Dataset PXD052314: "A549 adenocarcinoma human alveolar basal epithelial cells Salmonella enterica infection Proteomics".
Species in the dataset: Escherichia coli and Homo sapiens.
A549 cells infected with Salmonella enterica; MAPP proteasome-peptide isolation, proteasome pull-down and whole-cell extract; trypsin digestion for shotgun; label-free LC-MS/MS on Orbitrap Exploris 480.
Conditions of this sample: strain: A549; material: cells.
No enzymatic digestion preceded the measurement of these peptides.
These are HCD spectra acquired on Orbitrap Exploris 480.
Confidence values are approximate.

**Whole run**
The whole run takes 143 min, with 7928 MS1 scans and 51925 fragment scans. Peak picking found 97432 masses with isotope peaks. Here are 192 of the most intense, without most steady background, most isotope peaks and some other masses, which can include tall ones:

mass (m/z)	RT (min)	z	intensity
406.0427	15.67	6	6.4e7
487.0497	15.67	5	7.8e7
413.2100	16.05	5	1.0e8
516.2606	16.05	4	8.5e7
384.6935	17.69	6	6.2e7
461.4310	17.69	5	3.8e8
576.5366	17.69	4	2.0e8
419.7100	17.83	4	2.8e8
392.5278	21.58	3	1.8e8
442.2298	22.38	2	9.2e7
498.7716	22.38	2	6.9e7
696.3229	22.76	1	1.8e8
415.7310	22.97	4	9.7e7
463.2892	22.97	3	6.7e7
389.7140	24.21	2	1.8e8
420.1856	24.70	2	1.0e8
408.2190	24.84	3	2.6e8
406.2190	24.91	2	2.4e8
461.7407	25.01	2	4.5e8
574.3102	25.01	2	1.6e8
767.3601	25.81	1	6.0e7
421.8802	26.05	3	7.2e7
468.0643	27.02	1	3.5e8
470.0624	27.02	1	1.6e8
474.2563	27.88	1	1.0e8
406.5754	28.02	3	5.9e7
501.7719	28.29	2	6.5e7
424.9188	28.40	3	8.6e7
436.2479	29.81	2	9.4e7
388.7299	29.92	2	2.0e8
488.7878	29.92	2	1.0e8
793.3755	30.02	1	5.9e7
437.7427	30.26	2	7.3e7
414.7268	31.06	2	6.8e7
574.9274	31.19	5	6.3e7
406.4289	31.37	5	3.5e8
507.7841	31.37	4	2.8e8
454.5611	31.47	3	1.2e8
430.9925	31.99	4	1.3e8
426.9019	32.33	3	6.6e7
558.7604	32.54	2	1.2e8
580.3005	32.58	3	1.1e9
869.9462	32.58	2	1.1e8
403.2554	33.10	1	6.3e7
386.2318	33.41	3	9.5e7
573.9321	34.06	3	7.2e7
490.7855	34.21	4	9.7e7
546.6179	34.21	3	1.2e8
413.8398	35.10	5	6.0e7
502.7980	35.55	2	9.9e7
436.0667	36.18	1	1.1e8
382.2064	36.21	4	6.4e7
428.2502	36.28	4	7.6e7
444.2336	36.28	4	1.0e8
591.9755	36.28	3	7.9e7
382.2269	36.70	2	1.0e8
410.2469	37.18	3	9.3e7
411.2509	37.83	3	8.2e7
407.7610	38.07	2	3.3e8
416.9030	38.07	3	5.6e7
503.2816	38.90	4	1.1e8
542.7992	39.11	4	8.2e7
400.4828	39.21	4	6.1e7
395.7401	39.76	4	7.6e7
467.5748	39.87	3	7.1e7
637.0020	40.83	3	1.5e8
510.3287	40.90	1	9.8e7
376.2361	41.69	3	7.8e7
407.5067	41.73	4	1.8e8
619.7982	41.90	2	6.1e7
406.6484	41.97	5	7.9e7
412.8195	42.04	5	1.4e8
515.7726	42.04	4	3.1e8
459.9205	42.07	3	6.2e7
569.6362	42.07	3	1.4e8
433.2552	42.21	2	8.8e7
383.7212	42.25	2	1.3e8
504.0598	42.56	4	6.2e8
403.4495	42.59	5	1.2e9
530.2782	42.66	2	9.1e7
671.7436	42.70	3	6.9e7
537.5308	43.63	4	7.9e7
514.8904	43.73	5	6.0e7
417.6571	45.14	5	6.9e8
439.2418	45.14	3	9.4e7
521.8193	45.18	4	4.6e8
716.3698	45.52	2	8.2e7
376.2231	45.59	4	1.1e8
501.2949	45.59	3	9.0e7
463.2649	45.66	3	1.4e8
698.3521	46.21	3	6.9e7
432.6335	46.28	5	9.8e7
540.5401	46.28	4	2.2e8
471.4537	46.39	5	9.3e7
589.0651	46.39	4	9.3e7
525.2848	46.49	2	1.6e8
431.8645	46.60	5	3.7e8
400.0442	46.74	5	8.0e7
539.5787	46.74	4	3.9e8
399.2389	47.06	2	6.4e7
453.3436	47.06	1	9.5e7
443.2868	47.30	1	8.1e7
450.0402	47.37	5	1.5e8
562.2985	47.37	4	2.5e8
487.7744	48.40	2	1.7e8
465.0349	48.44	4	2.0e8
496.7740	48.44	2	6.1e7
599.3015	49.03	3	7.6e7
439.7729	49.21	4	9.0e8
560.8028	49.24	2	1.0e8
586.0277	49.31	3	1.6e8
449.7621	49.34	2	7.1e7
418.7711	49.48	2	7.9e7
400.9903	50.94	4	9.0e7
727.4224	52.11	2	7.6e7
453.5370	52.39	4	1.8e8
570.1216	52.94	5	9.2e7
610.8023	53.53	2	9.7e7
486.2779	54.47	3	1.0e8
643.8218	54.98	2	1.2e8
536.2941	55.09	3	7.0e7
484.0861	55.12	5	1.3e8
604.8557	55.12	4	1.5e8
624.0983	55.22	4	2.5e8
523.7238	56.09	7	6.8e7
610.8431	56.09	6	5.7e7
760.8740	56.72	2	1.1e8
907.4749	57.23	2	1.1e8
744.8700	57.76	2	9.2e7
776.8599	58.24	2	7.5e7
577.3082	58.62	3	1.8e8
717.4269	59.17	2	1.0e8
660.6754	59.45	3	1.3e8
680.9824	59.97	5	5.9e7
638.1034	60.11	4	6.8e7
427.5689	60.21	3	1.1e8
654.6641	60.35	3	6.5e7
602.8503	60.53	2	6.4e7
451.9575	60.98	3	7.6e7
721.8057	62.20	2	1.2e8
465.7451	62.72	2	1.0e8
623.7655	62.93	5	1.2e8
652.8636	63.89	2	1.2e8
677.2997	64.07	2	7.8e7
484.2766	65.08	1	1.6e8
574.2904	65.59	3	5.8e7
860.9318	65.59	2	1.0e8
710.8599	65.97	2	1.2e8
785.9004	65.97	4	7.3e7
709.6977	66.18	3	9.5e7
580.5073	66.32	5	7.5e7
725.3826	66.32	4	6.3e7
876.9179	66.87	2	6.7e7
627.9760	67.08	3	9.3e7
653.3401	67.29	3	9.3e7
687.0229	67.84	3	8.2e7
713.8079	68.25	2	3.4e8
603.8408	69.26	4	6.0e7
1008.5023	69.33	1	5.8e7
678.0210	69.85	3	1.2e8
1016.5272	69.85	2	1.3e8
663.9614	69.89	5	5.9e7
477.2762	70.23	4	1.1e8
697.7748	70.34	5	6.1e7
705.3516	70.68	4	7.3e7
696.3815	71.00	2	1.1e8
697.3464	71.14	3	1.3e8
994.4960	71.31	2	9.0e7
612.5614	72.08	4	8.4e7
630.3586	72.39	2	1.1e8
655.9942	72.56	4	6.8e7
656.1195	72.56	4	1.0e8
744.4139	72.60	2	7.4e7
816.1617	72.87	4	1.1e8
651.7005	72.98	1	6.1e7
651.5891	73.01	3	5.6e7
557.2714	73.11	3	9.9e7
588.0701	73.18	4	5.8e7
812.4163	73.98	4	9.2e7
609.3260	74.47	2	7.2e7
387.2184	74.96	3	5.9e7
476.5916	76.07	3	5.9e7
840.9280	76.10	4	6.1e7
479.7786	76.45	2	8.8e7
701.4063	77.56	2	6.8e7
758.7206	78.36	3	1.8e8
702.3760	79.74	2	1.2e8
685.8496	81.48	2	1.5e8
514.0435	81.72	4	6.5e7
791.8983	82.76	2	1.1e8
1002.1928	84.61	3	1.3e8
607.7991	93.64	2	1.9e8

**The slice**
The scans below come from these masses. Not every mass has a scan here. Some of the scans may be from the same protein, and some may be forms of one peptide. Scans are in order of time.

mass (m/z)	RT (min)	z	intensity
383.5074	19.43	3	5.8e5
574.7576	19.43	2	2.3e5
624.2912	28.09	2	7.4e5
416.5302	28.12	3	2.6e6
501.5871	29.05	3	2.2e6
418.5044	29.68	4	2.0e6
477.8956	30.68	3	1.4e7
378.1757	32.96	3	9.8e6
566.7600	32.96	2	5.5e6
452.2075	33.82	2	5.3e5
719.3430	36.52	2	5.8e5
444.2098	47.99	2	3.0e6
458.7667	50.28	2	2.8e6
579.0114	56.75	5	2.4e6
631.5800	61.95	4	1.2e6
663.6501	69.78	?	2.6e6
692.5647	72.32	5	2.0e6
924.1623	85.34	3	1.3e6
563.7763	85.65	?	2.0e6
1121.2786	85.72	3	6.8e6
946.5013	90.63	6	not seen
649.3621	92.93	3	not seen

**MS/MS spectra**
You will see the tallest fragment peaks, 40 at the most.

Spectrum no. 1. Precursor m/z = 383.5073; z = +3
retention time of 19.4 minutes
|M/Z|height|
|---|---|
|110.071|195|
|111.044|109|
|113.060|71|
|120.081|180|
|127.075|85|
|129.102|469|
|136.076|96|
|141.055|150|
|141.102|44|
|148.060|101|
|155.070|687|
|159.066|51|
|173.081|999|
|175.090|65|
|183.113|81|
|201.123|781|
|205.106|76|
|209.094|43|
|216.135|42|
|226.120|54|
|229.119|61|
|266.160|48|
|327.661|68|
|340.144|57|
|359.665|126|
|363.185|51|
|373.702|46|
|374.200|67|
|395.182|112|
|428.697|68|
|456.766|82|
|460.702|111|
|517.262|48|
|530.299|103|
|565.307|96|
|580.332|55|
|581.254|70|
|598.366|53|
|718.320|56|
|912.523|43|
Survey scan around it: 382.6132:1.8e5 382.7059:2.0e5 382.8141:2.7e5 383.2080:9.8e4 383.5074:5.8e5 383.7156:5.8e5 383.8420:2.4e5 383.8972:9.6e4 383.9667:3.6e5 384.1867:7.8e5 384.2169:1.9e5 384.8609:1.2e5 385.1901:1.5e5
Putative peptide: DLMAHM[Oxidation]ASKE (0.99)
Explained peaks: 148.06 y1, 363.19 y3, 581.25 y5, 718.32 y6, 359.67 y6++, 395.18 y7++, 460.70 y8++, 229.12 b2, 517.26 y5-CH4SO, 327.66 y6-CH4SO++, 201.12 a2, 340.14 int MAH, 110.07 imm H

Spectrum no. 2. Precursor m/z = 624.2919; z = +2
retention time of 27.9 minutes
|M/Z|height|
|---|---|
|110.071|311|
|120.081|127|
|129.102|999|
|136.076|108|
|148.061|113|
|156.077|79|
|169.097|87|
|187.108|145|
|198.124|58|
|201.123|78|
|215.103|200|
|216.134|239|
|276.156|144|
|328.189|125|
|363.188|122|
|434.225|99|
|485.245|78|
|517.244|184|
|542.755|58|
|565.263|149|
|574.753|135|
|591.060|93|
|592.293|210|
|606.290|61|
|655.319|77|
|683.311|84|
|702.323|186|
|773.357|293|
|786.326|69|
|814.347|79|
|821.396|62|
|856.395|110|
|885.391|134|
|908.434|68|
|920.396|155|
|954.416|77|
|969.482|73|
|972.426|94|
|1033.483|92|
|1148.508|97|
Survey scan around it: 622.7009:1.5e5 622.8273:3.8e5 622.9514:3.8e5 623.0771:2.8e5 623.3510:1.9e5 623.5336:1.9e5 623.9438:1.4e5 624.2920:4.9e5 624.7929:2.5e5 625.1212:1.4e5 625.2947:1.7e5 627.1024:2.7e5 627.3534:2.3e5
Relative to scan 1, the neutral mass is about 99.07 Da heavier. Shared peaks include scan 1's y1 and y3. Shifted by that mass: that scan's b2 to 328.19 (b3 here).
Putative peptide: VDLM[Oxidation]AHMASKE (0.99)
Explained peaks: 148.06 y1, 276.16 y2, 363.19 y3, 434.23 y4, 565.26 y5, 702.32 y6, 773.36 y7, 920.40 y8, 1033.48 y9, 517.24 y9++, 1148.51 y10, 574.75 y10++, 215.10 b2, 328.19 b3, 683.31 b6, 814.35 b7, 885.39 b8, 972.43 b9, 856.40 y8-CH4SO, 969.48 y9-CH4SO, 485.25 y9-CH4SO++, 542.76 y10-CH4SO++, 821.40 b8-CH4SO, 908.43 b9-CH4SO, 954.42 b9-H2O, 187.11 a2, 655.32 a6, 592.29 precursor-CH4SO++, 198.12 int SK-H2O, 216.13 int SK, 110.07 imm H

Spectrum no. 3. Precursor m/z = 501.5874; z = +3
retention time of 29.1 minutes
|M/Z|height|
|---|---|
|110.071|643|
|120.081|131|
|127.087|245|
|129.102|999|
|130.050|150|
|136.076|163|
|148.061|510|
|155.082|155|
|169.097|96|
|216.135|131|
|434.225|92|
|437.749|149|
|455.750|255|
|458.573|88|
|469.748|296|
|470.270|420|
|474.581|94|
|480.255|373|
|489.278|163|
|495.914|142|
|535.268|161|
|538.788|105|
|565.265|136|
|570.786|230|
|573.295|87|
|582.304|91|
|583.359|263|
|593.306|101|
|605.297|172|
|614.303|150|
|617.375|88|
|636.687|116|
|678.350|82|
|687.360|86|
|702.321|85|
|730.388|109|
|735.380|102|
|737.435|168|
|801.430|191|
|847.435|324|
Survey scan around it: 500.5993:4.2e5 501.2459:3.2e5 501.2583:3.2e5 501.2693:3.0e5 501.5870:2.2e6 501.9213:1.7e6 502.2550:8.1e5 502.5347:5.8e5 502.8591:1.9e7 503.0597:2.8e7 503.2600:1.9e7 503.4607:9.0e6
Against scan 2, this peptide measures about 255.17 Da heavier. The peaks in common include scan 2's y1, y4, y5 and y6. Moved by the same mass: scan 2's b2 to 470.27 (b4 here), b3 to 583.36 (b5 here).
Putative peptide: RVVDLM[Oxidation]AHMASKE (0.99)
Explained peaks: 148.06 y1, 434.23 y4, 565.27 y5, 702.32 y6, 470.27 b4, 583.36 b5, 730.39 b6, 801.43 b7, 469.75 b8++, 535.27 b9++, 570.79 b10++, 614.30 b11++, 678.35 b12++, 130.05 y1-H2O, 120.08 b2-NH3++, 737.44 b7-CH4SO, 605.30 b11-H2O++, 480.26 precursor-CH4SO+++, 495.91 precursor-NH3+++, 216.14 int SK, 110.07 imm H

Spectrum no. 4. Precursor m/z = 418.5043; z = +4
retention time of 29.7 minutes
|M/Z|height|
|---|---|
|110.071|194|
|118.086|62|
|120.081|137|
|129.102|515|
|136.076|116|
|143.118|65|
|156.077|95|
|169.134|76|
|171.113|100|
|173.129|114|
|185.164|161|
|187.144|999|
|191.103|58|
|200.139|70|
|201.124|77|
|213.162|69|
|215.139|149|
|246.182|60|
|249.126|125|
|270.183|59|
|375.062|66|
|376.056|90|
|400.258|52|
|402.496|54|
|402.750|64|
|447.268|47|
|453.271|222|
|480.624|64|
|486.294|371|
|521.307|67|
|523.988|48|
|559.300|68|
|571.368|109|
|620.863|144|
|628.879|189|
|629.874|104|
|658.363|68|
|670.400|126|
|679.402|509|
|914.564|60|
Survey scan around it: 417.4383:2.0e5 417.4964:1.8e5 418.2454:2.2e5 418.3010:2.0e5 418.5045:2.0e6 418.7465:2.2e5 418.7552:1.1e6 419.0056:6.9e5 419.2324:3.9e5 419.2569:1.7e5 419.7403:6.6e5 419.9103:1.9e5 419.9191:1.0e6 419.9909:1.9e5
Putative peptide: TLVTDKVKKHFQKV (0.99)
Explained peaks: 118.09 y1, 246.18 y2, 521.31 y4, 658.36 y5, 914.56 y7, 571.37 y9++, 628.88 y10++, 679.40 y11++, 453.27 y11+++, 486.29 y12+++, 523.99 y13+++, 215.14 b2, 670.40 y11-H2O++, 187.14 a2, 173.13 int VT-CO, 185.16 int LV-CO, 201.12 int VT, 213.16 int LV, 110.07 imm H, 120.08 imm F

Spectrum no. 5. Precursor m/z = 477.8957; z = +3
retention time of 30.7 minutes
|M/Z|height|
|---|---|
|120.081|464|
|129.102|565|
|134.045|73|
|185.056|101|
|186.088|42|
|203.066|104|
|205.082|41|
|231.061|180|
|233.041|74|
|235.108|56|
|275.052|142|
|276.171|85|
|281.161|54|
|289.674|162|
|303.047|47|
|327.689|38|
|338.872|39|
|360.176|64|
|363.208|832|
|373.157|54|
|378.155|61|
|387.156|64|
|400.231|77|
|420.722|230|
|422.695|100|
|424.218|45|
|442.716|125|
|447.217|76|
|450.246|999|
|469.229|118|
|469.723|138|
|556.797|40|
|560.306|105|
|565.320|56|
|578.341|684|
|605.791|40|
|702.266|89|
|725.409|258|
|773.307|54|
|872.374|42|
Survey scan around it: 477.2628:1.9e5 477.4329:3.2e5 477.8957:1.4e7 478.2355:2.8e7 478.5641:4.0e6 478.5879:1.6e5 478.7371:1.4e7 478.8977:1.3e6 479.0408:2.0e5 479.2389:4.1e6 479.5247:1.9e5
Putative peptide: NTVDMVDPIEIAD (0.30) or NQDGLGESAKNIEG (0.10) or anything else (0.60)
More than one peptide fits the precursor and some of the fragments.
Explained peaks (best match): 134.05 y1, 205.08 y2, 447.22 y4, 872.37 b8

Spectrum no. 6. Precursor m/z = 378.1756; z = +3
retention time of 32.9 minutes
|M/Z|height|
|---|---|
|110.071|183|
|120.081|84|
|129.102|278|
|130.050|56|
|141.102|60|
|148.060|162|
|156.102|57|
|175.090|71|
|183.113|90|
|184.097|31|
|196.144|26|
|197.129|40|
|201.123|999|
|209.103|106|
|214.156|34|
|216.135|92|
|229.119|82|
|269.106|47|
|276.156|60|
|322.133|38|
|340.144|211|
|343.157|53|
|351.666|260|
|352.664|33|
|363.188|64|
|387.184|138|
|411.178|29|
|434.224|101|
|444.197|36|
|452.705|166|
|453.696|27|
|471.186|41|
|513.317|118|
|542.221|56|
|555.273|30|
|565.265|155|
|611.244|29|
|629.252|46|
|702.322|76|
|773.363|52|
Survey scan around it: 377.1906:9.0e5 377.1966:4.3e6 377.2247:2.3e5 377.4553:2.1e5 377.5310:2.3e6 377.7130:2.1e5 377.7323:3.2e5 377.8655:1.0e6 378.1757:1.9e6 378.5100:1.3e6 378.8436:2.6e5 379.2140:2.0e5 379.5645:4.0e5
Relative to scan 1, this peptide measures about 16.00 Da lighter. Recurring here: scan 1's b2, y1 and y3. Shifted by that mass, divided by the ion's charge: that scan's y5 to 565.27, y6 to 702.32, y6++ to 351.67, y7++ to 387.18, y8++ to 452.71.
Putative peptide: DLMAHMASKE (0.99)
Explained peaks: 148.06 y1, 276.16 y2, 363.19 y3, 434.22 y4, 565.27 y5, 702.32 y6, 351.67 y6++, 773.36 y7, 387.18 y7++, 452.71 y8++, 229.12 b2, 130.05 y1-H2O, 209.10 y4-NH3++, 201.12 a2, 216.14 int SK, 269.11 int HM, 340.14 int MAH, 411.18 int AHMA, 471.19 int MAHM, 110.07 imm H

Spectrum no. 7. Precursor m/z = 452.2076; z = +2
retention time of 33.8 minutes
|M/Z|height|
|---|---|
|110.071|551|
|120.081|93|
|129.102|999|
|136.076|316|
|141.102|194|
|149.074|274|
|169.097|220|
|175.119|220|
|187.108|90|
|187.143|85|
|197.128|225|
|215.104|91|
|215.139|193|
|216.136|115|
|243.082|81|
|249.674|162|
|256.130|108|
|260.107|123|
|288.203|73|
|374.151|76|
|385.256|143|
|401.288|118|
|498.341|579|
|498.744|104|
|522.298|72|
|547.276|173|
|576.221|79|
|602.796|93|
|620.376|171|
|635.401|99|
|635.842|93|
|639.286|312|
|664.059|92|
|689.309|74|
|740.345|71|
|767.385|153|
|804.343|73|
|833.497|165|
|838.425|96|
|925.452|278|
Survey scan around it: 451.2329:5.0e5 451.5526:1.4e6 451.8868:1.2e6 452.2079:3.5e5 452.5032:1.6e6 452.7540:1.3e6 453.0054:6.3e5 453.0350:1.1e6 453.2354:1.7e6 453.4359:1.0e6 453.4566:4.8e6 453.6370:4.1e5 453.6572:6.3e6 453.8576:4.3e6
Relative to scan 2, this peptide measures about 344.17 Da lighter. The peaks in common include that scan's b2. Moved by the same mass: that scan's y8 to 576.22 (y5 here), y9 to 689.31 (y6 here), y10 to 804.34 (y7 here).
Putative peptide: VDLMAHM[Oxidation]A (0.85) or anything else (0.15)
Explained peaks: 374.15 y3, 576.22 y5, 689.31 y6, 804.34 y7, 215.10 b2, 740.35 y7-CH4SO, 187.11 a2, 110.07 imm H
Further peaks fit a co-eluting peptide: MQPASAKWYDR, 3+, precursor 451.55. Ions: 175.12 y1, 260.11 b2, 639.29 y4, 767.39 y5, 838.43 y6, 925.45 y7

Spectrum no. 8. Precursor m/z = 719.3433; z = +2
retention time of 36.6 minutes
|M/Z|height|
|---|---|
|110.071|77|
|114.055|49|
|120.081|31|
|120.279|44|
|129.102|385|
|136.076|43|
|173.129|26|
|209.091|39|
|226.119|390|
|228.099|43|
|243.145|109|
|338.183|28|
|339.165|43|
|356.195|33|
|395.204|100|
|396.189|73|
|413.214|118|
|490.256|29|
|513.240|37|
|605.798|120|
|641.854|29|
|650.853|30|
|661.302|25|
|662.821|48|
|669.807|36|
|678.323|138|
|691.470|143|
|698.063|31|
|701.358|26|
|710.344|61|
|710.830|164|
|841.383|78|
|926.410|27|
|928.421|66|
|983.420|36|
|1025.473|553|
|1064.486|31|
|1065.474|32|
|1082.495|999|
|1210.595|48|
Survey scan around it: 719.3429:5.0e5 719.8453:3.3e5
Putative peptide: [Acetyl]-ANKGPSYGMSREV (0.99)
Explained peaks: 490.26 y4, 678.32 y6, 841.38 y7, 928.42 y8, 1025.47 y9, 513.24 y9++, 1082.50 y10, 1210.60 y11, 605.80 y11++, 662.82 y12++, 114.06 b1, 228.10 b2, 356.20 b3, 413.21 b4, 661.30 y6-NH3, 1064.49 y10-H2O, 1065.47 y10-NH3, 338.18 b3-H2O, 339.17 b3-NH3, 395.20 b4-H2O, 396.19 b4-NH3, 710.34 precursor-H2O++, 710.83 precursor-NH3++, 243.15 int NK, 136.08 imm Y

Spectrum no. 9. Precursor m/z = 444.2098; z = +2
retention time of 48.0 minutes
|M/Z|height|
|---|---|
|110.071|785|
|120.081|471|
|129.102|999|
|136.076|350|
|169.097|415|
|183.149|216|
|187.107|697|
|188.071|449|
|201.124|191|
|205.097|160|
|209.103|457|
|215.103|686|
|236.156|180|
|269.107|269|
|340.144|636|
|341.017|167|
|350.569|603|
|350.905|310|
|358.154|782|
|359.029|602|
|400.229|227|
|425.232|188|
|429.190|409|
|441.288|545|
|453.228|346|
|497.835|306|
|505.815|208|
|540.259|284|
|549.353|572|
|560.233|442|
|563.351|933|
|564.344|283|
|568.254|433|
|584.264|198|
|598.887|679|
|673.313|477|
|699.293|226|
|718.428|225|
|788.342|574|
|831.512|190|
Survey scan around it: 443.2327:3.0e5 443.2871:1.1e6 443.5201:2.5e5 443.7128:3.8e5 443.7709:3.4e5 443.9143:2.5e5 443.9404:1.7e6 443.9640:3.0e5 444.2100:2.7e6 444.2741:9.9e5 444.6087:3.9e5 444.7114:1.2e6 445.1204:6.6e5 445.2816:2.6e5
Against scan 7, this peptide measures about 16.00 Da lighter. The peaks in common include that scan's b2. Moved by the same mass: that scan's y3 to 358.15, y5 to 560.23, y6 to 673.31, y7 to 788.34.
Putative peptide: VDLMAHMA (0.99)
Explained peaks: 358.15 y3, 429.19 y4, 560.23 y5, 673.31 y6, 788.34 y7, 215.10 b2, 340.14 y3-H2O, 187.11 a2, 453.23 int LMAH, 110.07 imm H

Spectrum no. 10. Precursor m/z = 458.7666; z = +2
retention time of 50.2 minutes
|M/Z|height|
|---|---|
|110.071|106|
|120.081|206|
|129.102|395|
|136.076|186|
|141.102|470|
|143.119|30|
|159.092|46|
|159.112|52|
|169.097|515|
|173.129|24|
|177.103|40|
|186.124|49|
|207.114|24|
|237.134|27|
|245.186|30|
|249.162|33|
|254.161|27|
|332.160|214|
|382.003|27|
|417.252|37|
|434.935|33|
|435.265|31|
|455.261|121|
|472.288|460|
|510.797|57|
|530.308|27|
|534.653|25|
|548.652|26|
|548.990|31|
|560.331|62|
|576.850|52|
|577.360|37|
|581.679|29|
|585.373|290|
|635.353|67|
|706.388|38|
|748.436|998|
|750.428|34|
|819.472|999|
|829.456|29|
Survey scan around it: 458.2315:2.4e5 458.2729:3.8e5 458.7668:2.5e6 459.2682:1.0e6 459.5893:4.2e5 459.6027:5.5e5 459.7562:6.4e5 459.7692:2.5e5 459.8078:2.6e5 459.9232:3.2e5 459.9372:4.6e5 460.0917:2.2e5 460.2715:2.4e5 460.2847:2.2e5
Putative peptide: PAYLPRSL (0.99)
Explained peaks: 472.29 y4, 585.37 y5, 748.44 y6, 819.47 y7, 169.10 b2, 332.16 b3, 455.26 y4-NH3, 141.10 a2, 254.16 int PR, 530.31 int YLPR, 136.08 imm Y

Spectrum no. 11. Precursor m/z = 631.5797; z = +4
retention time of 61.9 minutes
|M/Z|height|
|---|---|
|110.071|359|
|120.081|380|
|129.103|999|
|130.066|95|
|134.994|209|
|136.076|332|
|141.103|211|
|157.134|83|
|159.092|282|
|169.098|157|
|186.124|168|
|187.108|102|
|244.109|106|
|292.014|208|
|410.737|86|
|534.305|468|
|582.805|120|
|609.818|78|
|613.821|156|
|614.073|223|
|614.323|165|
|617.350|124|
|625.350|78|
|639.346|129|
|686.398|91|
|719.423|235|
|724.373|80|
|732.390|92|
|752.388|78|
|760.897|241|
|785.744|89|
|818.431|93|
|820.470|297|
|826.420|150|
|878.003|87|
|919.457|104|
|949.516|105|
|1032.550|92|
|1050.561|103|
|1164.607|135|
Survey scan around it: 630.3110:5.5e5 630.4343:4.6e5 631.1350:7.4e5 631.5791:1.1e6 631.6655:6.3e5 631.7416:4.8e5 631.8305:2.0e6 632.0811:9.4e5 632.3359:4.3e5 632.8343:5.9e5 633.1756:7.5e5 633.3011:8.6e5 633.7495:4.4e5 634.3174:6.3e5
Putative peptide: no peptide assigned

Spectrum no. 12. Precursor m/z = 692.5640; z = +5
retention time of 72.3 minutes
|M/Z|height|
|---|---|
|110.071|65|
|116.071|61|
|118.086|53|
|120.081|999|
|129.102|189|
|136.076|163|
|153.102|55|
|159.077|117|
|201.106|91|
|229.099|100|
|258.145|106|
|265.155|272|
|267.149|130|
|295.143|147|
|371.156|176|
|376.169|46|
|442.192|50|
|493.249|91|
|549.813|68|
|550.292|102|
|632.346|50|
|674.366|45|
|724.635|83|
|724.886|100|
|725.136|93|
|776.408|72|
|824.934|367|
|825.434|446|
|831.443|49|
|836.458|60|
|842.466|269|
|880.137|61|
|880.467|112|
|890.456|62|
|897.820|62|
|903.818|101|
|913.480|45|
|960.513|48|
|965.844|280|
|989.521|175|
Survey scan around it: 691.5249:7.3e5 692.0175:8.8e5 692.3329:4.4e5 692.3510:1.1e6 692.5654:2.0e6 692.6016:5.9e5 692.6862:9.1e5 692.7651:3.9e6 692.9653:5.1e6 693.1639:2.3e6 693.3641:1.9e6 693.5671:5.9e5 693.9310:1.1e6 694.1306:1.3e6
Putative peptide: unassigned

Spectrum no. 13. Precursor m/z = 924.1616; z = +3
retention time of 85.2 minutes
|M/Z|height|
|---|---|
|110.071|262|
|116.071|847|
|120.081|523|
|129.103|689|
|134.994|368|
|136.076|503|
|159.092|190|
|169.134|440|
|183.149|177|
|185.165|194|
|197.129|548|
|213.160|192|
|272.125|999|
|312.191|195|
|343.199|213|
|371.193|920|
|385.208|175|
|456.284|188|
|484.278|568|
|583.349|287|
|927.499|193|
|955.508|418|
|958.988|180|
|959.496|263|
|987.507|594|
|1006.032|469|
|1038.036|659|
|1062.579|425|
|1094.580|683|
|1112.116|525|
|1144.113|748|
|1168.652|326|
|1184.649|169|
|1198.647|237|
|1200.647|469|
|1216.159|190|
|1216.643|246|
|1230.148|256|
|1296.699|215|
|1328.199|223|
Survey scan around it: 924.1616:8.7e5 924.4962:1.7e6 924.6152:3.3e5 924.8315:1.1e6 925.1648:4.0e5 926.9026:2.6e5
Putative peptide: unidentified

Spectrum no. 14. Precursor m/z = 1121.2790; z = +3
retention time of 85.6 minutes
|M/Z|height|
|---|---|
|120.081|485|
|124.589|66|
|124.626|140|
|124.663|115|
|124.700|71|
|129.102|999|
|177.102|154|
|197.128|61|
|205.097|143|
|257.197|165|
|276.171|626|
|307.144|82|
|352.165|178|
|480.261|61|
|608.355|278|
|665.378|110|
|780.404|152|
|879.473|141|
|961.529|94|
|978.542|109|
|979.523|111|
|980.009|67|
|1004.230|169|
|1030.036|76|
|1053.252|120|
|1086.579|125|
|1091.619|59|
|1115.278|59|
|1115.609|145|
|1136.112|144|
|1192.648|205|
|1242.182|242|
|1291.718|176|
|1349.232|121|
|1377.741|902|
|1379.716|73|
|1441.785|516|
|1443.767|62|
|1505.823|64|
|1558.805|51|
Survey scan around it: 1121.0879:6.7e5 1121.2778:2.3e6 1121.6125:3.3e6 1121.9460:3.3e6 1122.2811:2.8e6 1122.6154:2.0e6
Putative peptide: no reliable match

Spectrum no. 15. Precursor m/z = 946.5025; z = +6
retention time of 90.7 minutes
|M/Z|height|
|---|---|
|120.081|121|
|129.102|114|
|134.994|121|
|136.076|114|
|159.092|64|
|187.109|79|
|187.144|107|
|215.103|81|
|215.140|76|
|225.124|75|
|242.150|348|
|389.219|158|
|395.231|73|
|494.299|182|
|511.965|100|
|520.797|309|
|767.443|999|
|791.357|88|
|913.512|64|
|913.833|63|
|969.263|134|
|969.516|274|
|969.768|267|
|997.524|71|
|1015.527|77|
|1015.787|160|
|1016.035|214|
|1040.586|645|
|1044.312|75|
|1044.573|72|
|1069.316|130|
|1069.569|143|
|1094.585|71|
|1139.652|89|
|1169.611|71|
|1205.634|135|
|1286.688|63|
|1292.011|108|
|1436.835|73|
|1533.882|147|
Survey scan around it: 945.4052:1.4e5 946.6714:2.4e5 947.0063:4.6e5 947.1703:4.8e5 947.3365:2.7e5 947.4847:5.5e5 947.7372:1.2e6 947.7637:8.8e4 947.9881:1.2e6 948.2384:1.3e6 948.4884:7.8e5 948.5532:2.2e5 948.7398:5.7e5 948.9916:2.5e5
Putative peptide: not identified

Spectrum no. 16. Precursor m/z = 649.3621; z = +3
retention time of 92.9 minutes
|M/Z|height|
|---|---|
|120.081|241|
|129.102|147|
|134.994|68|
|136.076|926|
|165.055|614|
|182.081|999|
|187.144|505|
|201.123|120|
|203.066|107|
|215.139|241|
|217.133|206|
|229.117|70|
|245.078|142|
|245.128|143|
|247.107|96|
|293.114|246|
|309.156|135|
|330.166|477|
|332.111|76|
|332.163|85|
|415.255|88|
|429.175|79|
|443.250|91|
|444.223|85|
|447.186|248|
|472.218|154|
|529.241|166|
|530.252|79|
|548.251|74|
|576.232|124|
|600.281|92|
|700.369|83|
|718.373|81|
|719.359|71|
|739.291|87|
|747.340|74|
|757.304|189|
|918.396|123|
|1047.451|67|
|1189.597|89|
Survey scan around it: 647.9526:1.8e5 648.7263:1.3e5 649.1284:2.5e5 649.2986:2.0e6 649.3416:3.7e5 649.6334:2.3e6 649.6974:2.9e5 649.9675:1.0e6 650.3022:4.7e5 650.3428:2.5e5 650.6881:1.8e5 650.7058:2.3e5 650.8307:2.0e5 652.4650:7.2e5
Putative peptide: no peptide assigned

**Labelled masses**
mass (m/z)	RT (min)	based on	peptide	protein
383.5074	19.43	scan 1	DLMAHM[Oxidation]ASKE	GAPDH
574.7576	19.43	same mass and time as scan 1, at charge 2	DLMAHM[Oxidation]ASKE	GAPDH
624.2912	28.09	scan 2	VDLM[Oxidation]AHMASKE	GAPDH
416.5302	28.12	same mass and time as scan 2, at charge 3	VDLM[Oxidation]AHMASKE	GAPDH
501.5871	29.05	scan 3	RVVDLM[Oxidation]AHMASKE	GAPDH
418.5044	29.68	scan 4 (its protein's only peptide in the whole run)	TLVTDKVKKHFQKV	ATG5 (rests on one peptide)
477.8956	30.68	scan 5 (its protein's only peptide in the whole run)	NTVDMVDPIEIAD (only a guess)	BORA, if the peptide is right (rests on one peptide)
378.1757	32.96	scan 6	DLMAHMASKE	GAPDH
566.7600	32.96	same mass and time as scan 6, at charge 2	DLMAHMASKE	GAPDH
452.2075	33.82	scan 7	VDLMAHM[Oxidation]A	GAPDH
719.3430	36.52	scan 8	[Acetyl]-ANKGPSYGMSREV	TAGLN
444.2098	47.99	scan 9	VDLMAHMA	GAPDH
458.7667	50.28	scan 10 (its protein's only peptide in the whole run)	PAYLPRSL	CEP97 (rests on one peptide)
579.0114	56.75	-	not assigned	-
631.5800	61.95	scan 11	not assigned	-
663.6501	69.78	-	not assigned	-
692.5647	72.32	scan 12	not assigned	-
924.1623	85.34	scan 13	not assigned	-
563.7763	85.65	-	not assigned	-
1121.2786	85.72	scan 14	not assigned	-
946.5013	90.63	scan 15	not assigned	-
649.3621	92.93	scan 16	not assigned	-

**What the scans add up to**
- Scans 1, 2, 3, 6, 7 and 9: 4 peptides of Glyceraldehyde-3-phosphate dehydrogenase (GAPDH, P04406). These scans cover residues 323-335 of its 335 residues.